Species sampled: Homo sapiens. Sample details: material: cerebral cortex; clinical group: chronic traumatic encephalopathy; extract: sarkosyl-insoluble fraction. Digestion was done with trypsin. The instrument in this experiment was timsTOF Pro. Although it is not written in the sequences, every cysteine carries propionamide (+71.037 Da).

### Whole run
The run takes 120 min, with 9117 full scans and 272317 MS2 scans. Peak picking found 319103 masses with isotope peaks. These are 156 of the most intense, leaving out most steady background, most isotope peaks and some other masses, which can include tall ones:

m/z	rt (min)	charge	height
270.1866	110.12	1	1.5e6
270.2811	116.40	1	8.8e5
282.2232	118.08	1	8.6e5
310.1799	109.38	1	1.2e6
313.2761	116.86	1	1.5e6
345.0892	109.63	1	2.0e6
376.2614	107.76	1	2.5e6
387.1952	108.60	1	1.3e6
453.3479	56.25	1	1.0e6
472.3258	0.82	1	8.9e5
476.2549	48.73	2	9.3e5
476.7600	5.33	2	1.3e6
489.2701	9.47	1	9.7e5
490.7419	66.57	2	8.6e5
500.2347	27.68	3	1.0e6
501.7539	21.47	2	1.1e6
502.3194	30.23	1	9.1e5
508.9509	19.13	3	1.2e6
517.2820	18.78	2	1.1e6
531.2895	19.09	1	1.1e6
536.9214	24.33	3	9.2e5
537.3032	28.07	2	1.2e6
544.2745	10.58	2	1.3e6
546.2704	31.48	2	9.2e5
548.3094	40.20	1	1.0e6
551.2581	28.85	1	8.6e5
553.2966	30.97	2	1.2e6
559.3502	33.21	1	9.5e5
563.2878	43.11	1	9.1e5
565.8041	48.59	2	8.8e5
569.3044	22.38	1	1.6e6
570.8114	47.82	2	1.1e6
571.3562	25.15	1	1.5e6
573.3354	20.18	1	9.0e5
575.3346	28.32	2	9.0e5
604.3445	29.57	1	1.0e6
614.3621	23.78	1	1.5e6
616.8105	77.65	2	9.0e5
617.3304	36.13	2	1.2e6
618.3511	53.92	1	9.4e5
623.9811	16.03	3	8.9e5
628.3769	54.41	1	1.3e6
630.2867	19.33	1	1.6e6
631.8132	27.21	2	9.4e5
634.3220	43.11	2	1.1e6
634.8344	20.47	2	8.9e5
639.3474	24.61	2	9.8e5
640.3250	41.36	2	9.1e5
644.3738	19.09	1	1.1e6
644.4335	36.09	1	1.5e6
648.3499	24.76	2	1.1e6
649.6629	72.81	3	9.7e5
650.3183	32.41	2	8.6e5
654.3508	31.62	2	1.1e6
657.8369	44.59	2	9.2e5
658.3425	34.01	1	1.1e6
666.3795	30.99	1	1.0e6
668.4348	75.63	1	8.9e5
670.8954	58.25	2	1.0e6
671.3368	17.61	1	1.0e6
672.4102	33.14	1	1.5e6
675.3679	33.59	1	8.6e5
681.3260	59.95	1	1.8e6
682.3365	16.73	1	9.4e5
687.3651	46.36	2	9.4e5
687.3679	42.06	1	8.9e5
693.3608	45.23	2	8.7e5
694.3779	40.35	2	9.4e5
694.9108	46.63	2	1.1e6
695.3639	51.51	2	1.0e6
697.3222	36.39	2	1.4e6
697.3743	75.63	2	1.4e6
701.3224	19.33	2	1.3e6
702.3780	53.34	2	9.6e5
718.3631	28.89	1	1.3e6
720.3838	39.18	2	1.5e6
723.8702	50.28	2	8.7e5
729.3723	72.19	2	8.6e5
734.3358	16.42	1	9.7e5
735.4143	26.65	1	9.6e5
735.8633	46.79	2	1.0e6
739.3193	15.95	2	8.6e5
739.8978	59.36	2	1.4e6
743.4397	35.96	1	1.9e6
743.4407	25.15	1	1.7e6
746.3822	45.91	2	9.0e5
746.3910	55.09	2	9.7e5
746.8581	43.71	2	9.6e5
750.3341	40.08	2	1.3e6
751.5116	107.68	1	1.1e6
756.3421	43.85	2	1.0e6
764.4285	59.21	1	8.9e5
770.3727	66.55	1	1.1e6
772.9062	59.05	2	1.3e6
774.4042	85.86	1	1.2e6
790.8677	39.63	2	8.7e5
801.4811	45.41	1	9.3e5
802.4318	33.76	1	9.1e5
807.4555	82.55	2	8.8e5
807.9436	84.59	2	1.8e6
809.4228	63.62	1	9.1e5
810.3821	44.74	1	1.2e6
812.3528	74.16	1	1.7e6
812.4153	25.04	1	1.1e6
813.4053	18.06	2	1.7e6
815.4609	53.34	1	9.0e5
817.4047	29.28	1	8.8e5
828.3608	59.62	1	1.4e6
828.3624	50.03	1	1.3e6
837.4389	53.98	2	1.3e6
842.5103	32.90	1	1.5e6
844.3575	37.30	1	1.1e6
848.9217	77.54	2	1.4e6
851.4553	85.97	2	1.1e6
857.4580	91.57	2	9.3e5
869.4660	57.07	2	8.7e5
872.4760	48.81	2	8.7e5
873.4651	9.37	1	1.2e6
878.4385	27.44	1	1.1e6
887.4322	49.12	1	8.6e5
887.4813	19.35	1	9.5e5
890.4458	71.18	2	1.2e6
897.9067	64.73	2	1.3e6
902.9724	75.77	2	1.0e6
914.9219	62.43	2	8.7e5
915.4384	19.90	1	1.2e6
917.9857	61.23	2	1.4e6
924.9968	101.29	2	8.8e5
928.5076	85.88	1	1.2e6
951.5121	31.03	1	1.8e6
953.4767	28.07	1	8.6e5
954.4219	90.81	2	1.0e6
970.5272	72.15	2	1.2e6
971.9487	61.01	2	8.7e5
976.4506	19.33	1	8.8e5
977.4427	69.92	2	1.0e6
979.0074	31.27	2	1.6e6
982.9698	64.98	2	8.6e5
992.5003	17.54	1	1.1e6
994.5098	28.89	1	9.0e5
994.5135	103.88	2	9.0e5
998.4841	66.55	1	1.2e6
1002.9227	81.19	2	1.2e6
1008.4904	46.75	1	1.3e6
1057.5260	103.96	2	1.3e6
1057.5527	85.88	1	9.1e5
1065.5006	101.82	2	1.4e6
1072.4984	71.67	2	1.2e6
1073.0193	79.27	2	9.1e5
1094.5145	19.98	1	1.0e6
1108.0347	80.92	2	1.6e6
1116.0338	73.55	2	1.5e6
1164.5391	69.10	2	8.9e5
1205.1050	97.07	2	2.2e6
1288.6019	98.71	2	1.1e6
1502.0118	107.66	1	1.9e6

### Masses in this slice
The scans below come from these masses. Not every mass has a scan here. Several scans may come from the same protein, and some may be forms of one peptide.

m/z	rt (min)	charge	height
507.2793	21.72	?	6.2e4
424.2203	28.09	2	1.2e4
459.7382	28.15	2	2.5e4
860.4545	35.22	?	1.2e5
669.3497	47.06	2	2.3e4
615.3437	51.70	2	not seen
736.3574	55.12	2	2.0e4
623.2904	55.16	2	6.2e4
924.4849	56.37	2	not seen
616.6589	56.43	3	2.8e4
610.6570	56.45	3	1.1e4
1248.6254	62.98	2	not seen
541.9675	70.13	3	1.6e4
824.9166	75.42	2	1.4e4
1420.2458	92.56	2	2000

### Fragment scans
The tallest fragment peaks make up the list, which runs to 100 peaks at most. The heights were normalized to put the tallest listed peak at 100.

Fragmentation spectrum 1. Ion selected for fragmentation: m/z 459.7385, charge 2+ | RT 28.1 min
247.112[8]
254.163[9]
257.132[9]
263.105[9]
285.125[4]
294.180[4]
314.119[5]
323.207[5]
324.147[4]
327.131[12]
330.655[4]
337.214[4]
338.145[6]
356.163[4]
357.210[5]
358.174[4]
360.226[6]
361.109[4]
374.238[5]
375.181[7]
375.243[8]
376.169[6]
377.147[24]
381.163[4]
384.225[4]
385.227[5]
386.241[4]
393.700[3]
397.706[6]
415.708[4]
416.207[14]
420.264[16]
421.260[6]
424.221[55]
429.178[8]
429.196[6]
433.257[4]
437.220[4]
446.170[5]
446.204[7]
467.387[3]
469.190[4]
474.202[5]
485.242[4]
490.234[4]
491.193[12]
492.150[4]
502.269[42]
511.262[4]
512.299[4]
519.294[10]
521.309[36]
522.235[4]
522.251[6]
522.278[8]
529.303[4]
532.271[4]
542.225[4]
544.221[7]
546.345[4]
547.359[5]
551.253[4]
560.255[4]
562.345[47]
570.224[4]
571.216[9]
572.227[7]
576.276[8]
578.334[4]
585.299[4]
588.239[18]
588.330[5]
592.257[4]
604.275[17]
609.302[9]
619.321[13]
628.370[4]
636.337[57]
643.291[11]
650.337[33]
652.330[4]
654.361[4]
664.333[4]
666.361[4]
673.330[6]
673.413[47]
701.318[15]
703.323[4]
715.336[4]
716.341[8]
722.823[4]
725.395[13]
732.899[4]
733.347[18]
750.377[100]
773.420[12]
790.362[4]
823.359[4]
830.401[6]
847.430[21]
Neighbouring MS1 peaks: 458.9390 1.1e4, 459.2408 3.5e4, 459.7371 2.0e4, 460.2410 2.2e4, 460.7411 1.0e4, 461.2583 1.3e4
Marked peaks:
mz,ion
327.131,int. PND
357.210,y3-NH3
374.238,y3
377.147,int. NDF
415.708,y7-NH3²⁺
424.221,y7²⁺
474.202,int. PNDF
521.309,y4
588.239,int. PNDFN
636.337,y5
733.347,y6-NH3
750.377,y6
830.401,y7-NH3
847.430,y7
Sequence: APNDFNLK, 98%
Protein: Glycogen phosphorylase, muscle form (PYGM, P11217)

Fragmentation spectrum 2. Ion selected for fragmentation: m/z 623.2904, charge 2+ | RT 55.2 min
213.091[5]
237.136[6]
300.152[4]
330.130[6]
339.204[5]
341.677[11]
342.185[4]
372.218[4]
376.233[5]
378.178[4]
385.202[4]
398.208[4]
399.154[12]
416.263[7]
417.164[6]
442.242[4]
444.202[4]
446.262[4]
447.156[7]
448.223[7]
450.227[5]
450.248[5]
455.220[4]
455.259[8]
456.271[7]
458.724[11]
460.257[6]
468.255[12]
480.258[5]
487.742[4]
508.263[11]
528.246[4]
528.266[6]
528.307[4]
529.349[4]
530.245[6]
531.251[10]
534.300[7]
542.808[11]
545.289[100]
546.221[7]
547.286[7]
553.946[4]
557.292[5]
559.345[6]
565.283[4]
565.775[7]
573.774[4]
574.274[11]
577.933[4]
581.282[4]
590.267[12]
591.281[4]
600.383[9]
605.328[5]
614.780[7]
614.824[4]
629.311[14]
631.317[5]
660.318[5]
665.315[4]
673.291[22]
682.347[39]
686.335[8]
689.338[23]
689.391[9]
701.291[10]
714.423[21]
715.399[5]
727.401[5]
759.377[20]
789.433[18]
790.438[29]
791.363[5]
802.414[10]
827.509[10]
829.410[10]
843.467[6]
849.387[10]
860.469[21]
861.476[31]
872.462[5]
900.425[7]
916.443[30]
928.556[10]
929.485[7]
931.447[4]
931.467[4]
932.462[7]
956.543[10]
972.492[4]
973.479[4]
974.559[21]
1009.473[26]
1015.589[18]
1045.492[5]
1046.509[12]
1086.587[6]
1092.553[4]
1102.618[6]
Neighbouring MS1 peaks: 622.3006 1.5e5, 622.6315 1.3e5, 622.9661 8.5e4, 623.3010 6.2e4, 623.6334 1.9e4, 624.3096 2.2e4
Marked peaks:
mz,ion
330.130,b3
341.677,y5²⁺
399.154,b4-H2O
417.164,b4
458.724,y7²⁺
508.263,y8²⁺
528.266,y4-NH3
545.289,y4
546.221,b5-H2O
565.775,y9²⁺
614.780,precursor-NH3²⁺
665.315,y5-NH3
673.291,a6
682.347,y5
701.291,b6
829.410,y6
916.443,y7
Sequence: DDVSFHPCVR, 99%
Protein: AP-3 complex subunit mu-2 (AP3M2, P53677)

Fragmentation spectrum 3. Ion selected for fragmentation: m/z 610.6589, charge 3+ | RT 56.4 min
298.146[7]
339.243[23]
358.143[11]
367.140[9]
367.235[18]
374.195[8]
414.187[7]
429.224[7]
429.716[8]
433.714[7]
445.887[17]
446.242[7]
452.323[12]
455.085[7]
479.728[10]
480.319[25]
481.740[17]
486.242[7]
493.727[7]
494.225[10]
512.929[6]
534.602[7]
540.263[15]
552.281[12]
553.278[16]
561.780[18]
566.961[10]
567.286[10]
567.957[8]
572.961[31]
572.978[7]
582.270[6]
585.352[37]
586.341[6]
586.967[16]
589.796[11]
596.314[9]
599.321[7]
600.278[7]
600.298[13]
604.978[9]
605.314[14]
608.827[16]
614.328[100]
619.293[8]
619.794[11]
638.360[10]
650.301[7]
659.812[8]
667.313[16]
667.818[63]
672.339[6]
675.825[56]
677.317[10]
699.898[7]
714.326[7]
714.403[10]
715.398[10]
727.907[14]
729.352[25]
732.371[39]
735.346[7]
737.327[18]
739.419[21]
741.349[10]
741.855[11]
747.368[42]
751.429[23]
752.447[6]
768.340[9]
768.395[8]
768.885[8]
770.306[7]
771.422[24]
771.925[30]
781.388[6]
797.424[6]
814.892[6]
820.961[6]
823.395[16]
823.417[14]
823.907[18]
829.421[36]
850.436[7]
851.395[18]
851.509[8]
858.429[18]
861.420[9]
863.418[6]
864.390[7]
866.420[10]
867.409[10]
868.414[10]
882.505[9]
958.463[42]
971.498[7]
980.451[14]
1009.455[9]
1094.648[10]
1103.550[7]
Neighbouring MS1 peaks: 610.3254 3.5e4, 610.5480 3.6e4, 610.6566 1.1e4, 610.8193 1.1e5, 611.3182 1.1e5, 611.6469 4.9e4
Marked peaks:
mz,ion
339.243,a4
367.140,int. NHD
367.235,b4
433.714,y8²⁺
446.242,y4
452.323,a5
480.319,b5
540.263,y10²⁺
572.961,y17³⁺
589.796,y11²⁺
596.314,y6-H2O
600.298,b12-NH3²⁺
604.978,precursor-NH3³⁺
605.314,precursor-NH3³⁺+i
608.827,b12²⁺
614.328,y6
667.313,y13-NH3²⁺
675.825,y13²⁺
729.352,y7
732.371,y14²⁺
751.429,b8
850.436,y17-NH3²⁺
866.420,y8
980.451,y9
Sequence: LVT(-18.01)AIGDVVNHDPAVGDR, 85%
Protein: Glycogen phosphorylase, muscle form (PYGM, P11217)

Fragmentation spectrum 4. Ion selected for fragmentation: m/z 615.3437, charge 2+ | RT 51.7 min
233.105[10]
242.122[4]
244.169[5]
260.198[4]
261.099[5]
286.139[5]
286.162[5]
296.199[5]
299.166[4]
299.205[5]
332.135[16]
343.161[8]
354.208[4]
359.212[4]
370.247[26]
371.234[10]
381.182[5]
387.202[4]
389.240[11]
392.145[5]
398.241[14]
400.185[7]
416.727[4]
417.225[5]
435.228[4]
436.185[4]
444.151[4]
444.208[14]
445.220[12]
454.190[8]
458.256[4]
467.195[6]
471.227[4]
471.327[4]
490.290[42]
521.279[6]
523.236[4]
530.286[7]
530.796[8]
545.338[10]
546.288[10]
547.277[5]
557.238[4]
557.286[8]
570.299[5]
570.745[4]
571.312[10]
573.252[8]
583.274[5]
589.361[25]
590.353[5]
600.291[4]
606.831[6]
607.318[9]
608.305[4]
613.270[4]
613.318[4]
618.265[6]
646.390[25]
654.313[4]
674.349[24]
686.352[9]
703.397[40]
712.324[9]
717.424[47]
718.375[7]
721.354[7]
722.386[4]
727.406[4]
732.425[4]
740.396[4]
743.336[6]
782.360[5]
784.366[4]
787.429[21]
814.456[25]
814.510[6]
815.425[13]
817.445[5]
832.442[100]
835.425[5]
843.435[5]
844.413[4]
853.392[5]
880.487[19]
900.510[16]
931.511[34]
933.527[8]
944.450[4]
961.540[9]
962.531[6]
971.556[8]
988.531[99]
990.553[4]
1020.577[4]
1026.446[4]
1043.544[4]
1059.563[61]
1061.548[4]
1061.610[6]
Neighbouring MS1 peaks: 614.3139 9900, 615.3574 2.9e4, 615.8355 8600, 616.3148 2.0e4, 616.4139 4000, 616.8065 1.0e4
Marked peaks:
mz,ion
260.198,y2
286.139,int. GVE
299.166,b4
343.161,int. VEN
370.247,a5
371.234,y3-H2O
389.240,y3
398.241,b5
400.185,int. GVEN
416.727,y7²⁺
417.225,y7²⁺+i
444.208,int. ENVT
490.290,y4
521.279,y10-H2O²⁺
530.286,y10²⁺
589.361,y5
606.831,precursor-NH3²⁺
703.397,y6
722.386,b8-H2O
740.396,b8
815.425,y7-NH3
832.442,y7
931.511,y8
988.531,y9
1059.563,y10
Sequence: GLAGVENVTELK, 99%
Protein: Glycogen phosphorylase, muscle form (PYGM, P11217)

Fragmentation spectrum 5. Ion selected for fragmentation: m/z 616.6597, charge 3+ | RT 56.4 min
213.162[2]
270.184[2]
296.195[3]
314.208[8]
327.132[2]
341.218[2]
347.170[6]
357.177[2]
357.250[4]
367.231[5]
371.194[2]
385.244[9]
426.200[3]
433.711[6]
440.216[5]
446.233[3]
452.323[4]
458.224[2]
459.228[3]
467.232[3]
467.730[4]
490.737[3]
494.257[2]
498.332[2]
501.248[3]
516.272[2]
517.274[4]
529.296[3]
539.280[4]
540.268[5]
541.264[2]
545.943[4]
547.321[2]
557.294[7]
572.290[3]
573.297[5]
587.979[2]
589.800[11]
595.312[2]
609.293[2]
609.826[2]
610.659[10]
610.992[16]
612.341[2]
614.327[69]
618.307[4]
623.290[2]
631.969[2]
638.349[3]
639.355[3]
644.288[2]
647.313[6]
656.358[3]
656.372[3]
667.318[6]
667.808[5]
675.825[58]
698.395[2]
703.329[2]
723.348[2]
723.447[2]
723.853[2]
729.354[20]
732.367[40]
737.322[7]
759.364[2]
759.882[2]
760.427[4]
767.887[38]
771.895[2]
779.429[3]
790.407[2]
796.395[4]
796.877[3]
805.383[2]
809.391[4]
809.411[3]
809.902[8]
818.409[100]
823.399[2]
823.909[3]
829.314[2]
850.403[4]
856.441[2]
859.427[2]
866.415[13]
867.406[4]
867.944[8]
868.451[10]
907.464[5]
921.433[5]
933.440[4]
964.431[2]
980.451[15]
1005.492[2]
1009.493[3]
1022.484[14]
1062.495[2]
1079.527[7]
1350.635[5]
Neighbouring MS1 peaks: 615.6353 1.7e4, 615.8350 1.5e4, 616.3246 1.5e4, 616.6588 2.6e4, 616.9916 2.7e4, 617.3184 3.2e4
Against scan 3, this peptide measures about 18.00 Da heavier. Recurring here: that scan's y7, y8, y8²⁺, y9, y10²⁺, y11²⁺, y13²⁺ and y14²⁺. Moved by the same mass: that scan's b4 to 385.244, b5 to 498.332.
Marked peaks:
mz,ion
213.162,b2
296.195,b3-H2O
314.208,b3
347.170,y3
357.177,int. AIGD
357.250,a4
367.231,b4-H2O
371.194,int. GDVV
385.244,b4
433.711,y8²⁺
440.216,int. PAVGD
446.233,y4
490.737,y9²⁺
498.332,b5
517.274,y5
540.268,y10²⁺
545.943,y16³⁺
589.800,y11²⁺
610.659,precursor-H2O³⁺
610.992,precursor-NH3³⁺
614.327,y6
647.313,y12²⁺
667.318,y13-NH3²⁺
675.825,y13²⁺
723.853,y14-NH3²⁺
729.354,y7
732.367,y14²⁺
759.364,y15-NH3²⁺
767.887,y15²⁺
809.411,y16-H2O²⁺
809.902,y16-NH3²⁺
818.409,y16²⁺
859.427,y17-NH3²⁺
866.415,y8
867.944,y17²⁺
868.451,y17²⁺+i
980.451,y9
1062.495,y10-NH3
1079.527,y10
1350.635,y13
Sequence: LVTAIGDVVNHDPAVGDR, 99%
Protein: Glycogen phosphorylase, muscle form (PYGM, P11217)

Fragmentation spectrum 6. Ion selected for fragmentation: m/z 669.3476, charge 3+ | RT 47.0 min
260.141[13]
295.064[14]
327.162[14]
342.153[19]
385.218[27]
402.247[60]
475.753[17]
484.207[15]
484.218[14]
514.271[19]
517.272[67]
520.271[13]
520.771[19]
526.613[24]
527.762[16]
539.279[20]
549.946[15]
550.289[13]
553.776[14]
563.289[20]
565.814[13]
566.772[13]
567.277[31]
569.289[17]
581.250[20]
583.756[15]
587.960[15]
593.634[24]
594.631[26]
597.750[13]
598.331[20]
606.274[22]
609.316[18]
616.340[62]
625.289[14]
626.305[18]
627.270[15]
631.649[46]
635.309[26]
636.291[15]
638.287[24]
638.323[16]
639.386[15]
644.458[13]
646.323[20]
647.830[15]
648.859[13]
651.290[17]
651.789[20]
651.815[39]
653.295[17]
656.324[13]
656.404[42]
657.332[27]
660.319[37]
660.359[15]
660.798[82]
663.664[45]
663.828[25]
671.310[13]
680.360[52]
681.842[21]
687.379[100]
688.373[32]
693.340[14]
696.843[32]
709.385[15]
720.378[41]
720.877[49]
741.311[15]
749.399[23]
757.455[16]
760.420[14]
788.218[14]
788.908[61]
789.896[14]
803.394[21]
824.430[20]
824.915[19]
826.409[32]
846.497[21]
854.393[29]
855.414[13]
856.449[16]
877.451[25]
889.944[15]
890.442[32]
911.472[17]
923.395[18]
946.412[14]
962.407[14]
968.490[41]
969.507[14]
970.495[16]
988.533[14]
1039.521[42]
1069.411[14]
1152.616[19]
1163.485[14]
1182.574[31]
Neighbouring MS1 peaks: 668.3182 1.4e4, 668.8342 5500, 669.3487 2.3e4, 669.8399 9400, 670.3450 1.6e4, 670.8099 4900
Marked peaks:
mz,ion
342.153,b3-NH3
385.218,y4-NH3
402.247,y4
475.753,y10-H2O²⁺
517.272,y5
520.271,y11²⁺
539.279,b10-H2O²⁺
567.277,b5
593.634,y17³⁺
616.340,y6
631.649,y18³⁺
651.815,b12-NH3²⁺
660.319,b12²⁺
663.664,precursor-NH3³⁺
663.828,y13²⁺
680.360,b6
687.379,y7
720.378,y14²⁺
720.877,y14²⁺+i
788.908,y15²⁺
824.430,y8
826.409,a7
854.393,b7
889.944,y17²⁺
890.442,y17²⁺+i
911.472,y9
968.490,y10
1039.521,y11
1152.616,y12
1182.574,b11
Sequence: INMAHLCIAGSHAVN(+0.98)GVAR, 99%
Protein: Glycogen phosphorylase, muscle form (PYGM, P11217)

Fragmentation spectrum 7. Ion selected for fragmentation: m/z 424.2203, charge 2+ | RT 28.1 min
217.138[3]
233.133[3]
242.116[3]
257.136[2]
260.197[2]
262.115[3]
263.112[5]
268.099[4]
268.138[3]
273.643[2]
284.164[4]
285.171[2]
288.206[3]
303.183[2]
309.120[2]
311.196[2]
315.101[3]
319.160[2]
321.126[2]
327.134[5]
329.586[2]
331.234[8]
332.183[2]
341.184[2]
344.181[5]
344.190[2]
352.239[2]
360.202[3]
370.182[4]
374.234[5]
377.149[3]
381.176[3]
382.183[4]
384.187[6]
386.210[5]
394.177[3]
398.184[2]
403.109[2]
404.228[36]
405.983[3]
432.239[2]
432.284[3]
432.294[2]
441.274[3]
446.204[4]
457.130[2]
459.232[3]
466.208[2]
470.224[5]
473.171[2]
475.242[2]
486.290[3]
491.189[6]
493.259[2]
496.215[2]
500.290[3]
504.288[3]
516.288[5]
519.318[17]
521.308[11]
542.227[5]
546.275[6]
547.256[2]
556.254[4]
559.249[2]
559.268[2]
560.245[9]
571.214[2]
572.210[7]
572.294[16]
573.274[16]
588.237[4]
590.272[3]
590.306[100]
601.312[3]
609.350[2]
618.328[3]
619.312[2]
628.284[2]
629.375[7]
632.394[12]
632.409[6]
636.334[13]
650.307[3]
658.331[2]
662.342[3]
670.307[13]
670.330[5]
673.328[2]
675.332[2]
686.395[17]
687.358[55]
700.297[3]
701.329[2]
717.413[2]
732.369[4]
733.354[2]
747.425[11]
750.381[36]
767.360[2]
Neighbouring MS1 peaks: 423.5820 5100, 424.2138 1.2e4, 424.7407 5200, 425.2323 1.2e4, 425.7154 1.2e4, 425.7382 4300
Relative to scan 1, this peptide measures about 71.04 Da lighter. Recurring here: that scan's y3, y4, y5 and y6.
Marked peaks:
mz,ion
260.197,y2
309.120,b3-H2O
327.134,b3
374.234,y3
504.288,y4-NH3
521.308,y4
560.245,a5
571.214,b5-NH3
588.237,b5
618.328,y5-H2O
619.312,y5-NH3
636.334,y5
673.328,a6
701.329,b6
732.369,y6-H2O
733.354,y6-NH3
750.381,y6
Sequence: PNDFNLK, 99%
Protein: Glycogen phosphorylase, muscle form (PYGM, P11217)

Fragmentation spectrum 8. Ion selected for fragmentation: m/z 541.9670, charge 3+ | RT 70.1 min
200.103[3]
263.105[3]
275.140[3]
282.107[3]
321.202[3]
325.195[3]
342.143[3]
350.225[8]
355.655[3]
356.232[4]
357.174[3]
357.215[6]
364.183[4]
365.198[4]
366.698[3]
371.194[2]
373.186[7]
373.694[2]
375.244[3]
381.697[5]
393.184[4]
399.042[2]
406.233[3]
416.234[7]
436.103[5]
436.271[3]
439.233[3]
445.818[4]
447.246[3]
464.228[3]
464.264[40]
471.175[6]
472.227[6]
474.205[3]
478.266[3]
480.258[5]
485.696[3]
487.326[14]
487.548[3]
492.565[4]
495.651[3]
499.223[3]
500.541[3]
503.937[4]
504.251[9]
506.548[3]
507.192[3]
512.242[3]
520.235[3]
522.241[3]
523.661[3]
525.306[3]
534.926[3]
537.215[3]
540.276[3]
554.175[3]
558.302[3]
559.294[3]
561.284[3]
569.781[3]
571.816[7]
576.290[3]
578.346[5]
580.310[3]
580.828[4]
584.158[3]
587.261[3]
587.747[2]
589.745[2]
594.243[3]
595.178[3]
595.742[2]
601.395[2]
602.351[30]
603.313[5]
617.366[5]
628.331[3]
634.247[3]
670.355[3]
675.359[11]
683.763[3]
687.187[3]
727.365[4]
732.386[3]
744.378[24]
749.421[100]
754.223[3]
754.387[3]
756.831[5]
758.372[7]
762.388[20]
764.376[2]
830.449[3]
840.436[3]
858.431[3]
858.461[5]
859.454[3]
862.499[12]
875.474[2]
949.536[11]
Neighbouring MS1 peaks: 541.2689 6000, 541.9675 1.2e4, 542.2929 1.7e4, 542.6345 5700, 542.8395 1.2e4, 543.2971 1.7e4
Marked peaks:
mz,ion
263.105,int. FD
350.225,b3
356.232,y3-H2O
357.215,y3-NH3
366.698,y6-NH3²⁺
373.186,b7-NH3²⁺
381.697,b7²⁺
436.271,a4
439.233,int. INPN
464.264,b4
487.326,y4
571.816,y10-H2O²⁺
580.828,y10²⁺
602.351,y5
675.359,b6
732.386,y6-NH3
744.378,b7-H2O
749.421,y6
754.387,y13-NH3²⁺
762.388,b7
858.461,b8-NH3
862.499,y7
875.474,b8
949.536,y8
Sequence: VHINPNSLFDIQVK, 99%
Protein: Glycogen phosphorylase, muscle form (PYGM, P11217)

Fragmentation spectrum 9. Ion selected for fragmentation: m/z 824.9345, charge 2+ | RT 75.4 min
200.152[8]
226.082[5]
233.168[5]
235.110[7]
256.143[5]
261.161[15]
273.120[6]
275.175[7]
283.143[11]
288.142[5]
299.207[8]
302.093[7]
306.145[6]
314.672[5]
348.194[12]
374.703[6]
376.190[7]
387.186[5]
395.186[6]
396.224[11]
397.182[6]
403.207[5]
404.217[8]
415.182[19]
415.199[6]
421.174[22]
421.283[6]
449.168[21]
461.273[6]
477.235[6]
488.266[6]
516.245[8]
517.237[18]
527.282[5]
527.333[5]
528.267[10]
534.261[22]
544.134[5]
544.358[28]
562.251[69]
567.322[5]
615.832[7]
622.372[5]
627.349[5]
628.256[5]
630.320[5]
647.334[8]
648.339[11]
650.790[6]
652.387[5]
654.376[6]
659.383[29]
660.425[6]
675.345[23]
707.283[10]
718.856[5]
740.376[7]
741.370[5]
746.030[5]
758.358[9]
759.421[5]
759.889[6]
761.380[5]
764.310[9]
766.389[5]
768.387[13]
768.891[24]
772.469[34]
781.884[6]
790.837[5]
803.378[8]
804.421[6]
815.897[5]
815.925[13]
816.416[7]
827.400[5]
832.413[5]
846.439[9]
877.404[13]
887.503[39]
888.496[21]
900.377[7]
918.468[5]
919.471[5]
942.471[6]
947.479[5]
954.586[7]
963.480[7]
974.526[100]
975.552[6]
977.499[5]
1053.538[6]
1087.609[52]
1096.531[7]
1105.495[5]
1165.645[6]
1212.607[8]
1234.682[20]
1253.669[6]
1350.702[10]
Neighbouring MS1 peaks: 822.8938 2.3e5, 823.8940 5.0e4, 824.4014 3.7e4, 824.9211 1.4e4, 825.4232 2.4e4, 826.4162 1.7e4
Marked peaks:
mz,ion
261.161,int. FI
348.194,int. FIS
376.190,int. DFI
387.186,a4
415.182,b4
449.168,int. GEDF
527.333,y4-NH3
544.358,y4
562.251,b5
659.383,y5
675.345,b6
759.889,y13-NH3²⁺
768.387,y13²⁺
768.891,y13²⁺+i
772.469,y6
815.925,precursor-H2O²⁺
816.416,precursor-NH3²⁺
877.404,b8
887.503,y7
974.526,y8
1087.609,y9
1105.495,b10
1234.682,y10
Sequence: IGEDFISDLDQLRK, 99%
Protein: Glycogen phosphorylase, muscle form (PYGM, P11217)

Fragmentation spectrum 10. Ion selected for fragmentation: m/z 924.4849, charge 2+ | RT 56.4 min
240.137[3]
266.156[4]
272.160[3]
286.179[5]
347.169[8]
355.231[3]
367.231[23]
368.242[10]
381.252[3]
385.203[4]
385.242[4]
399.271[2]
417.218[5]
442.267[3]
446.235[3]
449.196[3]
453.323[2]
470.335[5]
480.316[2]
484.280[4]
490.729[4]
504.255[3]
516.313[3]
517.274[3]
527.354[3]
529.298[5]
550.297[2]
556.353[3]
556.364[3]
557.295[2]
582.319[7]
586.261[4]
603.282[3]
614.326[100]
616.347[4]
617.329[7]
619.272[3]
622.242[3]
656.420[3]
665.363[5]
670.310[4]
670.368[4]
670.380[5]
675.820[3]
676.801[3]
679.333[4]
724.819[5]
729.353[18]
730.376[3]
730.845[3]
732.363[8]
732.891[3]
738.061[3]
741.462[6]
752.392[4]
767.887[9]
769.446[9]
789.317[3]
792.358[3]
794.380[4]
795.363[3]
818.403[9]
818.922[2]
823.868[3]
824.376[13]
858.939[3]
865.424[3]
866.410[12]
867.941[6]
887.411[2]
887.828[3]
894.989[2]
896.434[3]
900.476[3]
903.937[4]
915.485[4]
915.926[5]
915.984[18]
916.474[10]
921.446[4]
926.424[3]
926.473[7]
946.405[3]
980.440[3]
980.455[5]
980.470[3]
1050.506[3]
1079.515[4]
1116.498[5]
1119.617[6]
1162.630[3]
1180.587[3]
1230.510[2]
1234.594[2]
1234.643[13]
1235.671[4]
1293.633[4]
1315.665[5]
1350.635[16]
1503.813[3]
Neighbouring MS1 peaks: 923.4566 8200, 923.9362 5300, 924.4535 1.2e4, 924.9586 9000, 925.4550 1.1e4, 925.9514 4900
The same neutral mass as scan 5, in a different charge state and at about the same time. The peaks in common include scan 5's y9²⁺, y10, y13, y13²⁺, y14²⁺, y15²⁺, y16²⁺ and y17²⁺.
Marked peaks:
mz,ion
272.160,int. VTA
347.169,y3
367.231,b4-H2O
385.242,b4
446.235,y4
480.316,b5-H2O
490.729,y9²⁺
517.274,y5
614.326,y6
670.380,b7
675.820,y13²⁺
729.353,y7
732.363,y14²⁺
767.887,y15²⁺
769.446,b8
818.403,y16²⁺
858.939,y17-H2O²⁺
866.410,y8
867.941,y17²⁺
915.485,precursor-H2O²⁺
915.984,precursor-NH3²⁺
980.455,y9
1079.515,y10
1119.617,b11
1234.643,b12
1293.633,y12
1350.635,y13
Sequence: LVTAIGDVVNHDPAVGDR, 99%
Protein: Glycogen phosphorylase, muscle form (PYGM, P11217)

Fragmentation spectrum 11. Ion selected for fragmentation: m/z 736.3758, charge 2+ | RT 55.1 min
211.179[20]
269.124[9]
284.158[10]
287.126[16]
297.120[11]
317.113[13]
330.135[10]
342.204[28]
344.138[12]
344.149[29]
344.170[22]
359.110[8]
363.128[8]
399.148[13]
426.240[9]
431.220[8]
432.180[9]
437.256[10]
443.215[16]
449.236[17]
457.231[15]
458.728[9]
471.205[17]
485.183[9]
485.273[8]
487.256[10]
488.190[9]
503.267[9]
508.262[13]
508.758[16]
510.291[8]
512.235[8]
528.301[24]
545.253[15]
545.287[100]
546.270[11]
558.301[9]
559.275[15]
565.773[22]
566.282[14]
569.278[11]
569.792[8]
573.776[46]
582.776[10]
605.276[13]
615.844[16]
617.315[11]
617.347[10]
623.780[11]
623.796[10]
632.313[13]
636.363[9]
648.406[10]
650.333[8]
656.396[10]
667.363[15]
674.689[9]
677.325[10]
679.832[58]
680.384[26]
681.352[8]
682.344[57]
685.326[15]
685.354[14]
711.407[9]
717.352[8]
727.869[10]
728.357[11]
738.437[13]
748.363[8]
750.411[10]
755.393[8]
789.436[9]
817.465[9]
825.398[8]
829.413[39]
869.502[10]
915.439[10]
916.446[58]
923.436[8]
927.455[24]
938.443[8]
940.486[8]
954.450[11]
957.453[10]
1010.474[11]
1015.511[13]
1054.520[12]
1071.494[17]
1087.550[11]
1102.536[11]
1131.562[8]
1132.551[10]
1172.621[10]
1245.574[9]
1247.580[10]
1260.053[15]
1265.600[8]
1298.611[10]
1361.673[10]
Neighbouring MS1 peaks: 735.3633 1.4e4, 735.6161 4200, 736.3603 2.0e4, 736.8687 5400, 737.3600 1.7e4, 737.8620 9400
Compared with scan 2, this peptide measures about 226.17 Da heavier. The peaks in common include that scan's y4, y5, y6, y7, y7²⁺, y8²⁺ and y9²⁺. Moved by the same mass: that scan's b6 to 927.455 (b8 here).
Marked peaks:
mz,ion
342.204,b3
443.215,int. LDDV
457.231,b4
458.728,y7²⁺
508.262,y8²⁺
545.287,y4
565.773,y9²⁺
679.832,y11²⁺
682.344,y5
727.869,precursor-NH3²⁺
829.413,y6
916.446,y7
927.455,b8
1015.511,y8
1245.574,y10
Sequence: LLDDVSFHPCVR, 99%
Protein: AP-3 complex subunit mu-2 (AP3M2, P53677)

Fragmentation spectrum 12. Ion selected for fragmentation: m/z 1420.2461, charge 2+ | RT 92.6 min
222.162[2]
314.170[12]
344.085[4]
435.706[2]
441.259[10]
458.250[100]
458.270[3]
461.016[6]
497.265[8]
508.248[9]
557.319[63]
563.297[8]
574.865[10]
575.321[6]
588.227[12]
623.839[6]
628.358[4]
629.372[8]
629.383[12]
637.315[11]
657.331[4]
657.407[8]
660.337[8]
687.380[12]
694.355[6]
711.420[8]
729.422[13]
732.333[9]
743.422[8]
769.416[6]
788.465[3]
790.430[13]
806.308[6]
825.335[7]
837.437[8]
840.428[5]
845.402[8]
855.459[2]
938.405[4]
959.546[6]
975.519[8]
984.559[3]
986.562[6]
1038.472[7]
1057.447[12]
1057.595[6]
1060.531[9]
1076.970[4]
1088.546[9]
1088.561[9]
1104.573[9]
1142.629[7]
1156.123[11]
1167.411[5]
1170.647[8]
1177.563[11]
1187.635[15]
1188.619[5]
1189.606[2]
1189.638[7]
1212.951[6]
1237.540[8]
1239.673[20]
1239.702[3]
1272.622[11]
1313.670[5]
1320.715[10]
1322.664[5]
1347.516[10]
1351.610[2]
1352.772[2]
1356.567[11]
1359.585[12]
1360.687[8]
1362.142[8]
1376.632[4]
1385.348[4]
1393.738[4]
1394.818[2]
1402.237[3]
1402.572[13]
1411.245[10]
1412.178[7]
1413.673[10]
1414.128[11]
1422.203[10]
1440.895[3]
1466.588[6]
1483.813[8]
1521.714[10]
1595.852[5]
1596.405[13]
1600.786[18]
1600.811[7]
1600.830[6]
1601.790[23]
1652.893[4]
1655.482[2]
Marked peaks:
mz,ion
458.250,y3
497.265,b5-H2O
557.319,y4
628.358,b6
729.422,b7
743.422,y6
769.416,b8-NH3
855.459,b9-H2O
975.519,y18-NH3²⁺
984.559,y8
1088.561,b11
1142.629,y10
1187.635,b12
1239.673,y11
1352.772,y12
1411.245,precursor-H2O²⁺
1595.852,y14
1600.811,b16
1652.893,y15
Sequence: TVVNTITGSTNVGDQLPTGQLSVVPWR, 90%
Protein: AP-3 complex subunit mu-2 (AP3M2, P53677)

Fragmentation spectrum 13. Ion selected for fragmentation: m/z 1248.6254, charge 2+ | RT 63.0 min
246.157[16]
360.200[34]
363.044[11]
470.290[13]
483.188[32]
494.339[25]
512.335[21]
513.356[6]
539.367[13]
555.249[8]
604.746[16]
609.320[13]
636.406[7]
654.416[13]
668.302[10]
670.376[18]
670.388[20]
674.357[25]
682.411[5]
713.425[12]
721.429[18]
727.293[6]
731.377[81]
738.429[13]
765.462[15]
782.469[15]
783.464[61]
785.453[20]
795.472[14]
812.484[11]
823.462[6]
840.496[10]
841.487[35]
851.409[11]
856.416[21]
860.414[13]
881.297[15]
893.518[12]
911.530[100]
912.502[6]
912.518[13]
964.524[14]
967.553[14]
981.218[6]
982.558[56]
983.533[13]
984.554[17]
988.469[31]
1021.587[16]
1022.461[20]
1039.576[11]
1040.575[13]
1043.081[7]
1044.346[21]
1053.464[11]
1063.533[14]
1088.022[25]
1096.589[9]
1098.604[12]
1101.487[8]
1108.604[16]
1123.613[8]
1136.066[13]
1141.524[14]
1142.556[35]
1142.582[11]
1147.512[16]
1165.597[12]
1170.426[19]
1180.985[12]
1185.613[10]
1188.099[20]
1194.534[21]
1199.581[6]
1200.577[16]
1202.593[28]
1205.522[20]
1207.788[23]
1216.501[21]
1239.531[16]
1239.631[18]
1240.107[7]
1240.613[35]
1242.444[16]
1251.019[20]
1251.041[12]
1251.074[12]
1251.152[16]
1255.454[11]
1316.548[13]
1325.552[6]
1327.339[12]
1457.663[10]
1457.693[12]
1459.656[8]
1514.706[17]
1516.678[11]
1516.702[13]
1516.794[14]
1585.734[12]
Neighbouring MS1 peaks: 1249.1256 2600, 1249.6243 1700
Marked peaks:
mz,ion
246.157,y2
360.200,y4
494.339,b5-H2O
512.335,b5
636.406,b7-H2O
654.416,b7
674.357,y8
731.377,y9
765.462,b8-H2O
783.464,b8
812.484,a9
840.496,b9
860.414,y10
893.518,b10-H2O
911.530,b10
982.558,b11
988.469,y12
1021.587,b12-H2O
1039.576,b12
1040.575,b12+i
1096.589,b13
1142.556,y14
1199.581,y15
1239.631,precursor-H2O²⁺
1240.107,precursor-NH3²⁺
1457.663,y19
1514.706,y20
1585.734,y21
Sequence: TLLLAAAEGAAGGSGGGPGGAEGGGVTGGAR, 99%
Protein: Proline-rich protein 36 (PRR36, Q9H6K5)

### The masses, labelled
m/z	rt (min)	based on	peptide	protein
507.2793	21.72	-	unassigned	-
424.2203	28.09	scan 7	PNDFNLK	PYGM
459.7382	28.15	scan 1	APNDFNLK	PYGM
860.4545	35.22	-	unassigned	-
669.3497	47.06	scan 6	INMAHLCIAGSHAVN(+0.98)GVAR	PYGM
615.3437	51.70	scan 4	GLAGVENVTELK	PYGM
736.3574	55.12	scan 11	LLDDVSFHPCVR	AP3M2
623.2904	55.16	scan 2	DDVSFHPCVR	AP3M2
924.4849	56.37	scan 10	LVTAIGDVVNHDPAVGDR	PYGM
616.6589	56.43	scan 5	LVTAIGDVVNHDPAVGDR	PYGM
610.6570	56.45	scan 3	LVT(-18.01)AIGDVVNHDPAVGDR	PYGM
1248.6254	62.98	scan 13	TLLLAAAEGAAGGSGGGPGGAEGGGVTGGAR	PRR36
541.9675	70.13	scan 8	VHINPNSLFDIQVK	PYGM
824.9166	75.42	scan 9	IGEDFISDLDQLRK	PYGM
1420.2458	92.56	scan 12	TVVNTITGSTNVGDQLPTGQLSVVPWR	AP3M2

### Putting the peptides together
- Scans 1, 3, 4, 5, 6, 7, 8, 9 and 10: 7 peptides of Glycogen phosphorylase, muscle form (PYGM, P11217). These scans cover residues 18-29, 249-256, 440-458, 508-521, 556-569 and 623-640 of its 842 residues.
- Scans 2, 11 and 12: 3 peptides of AP-3 complex subunit mu-2 (AP3M2, P53677). These scans cover residues 142-168 and 227-238 of its 418 residues.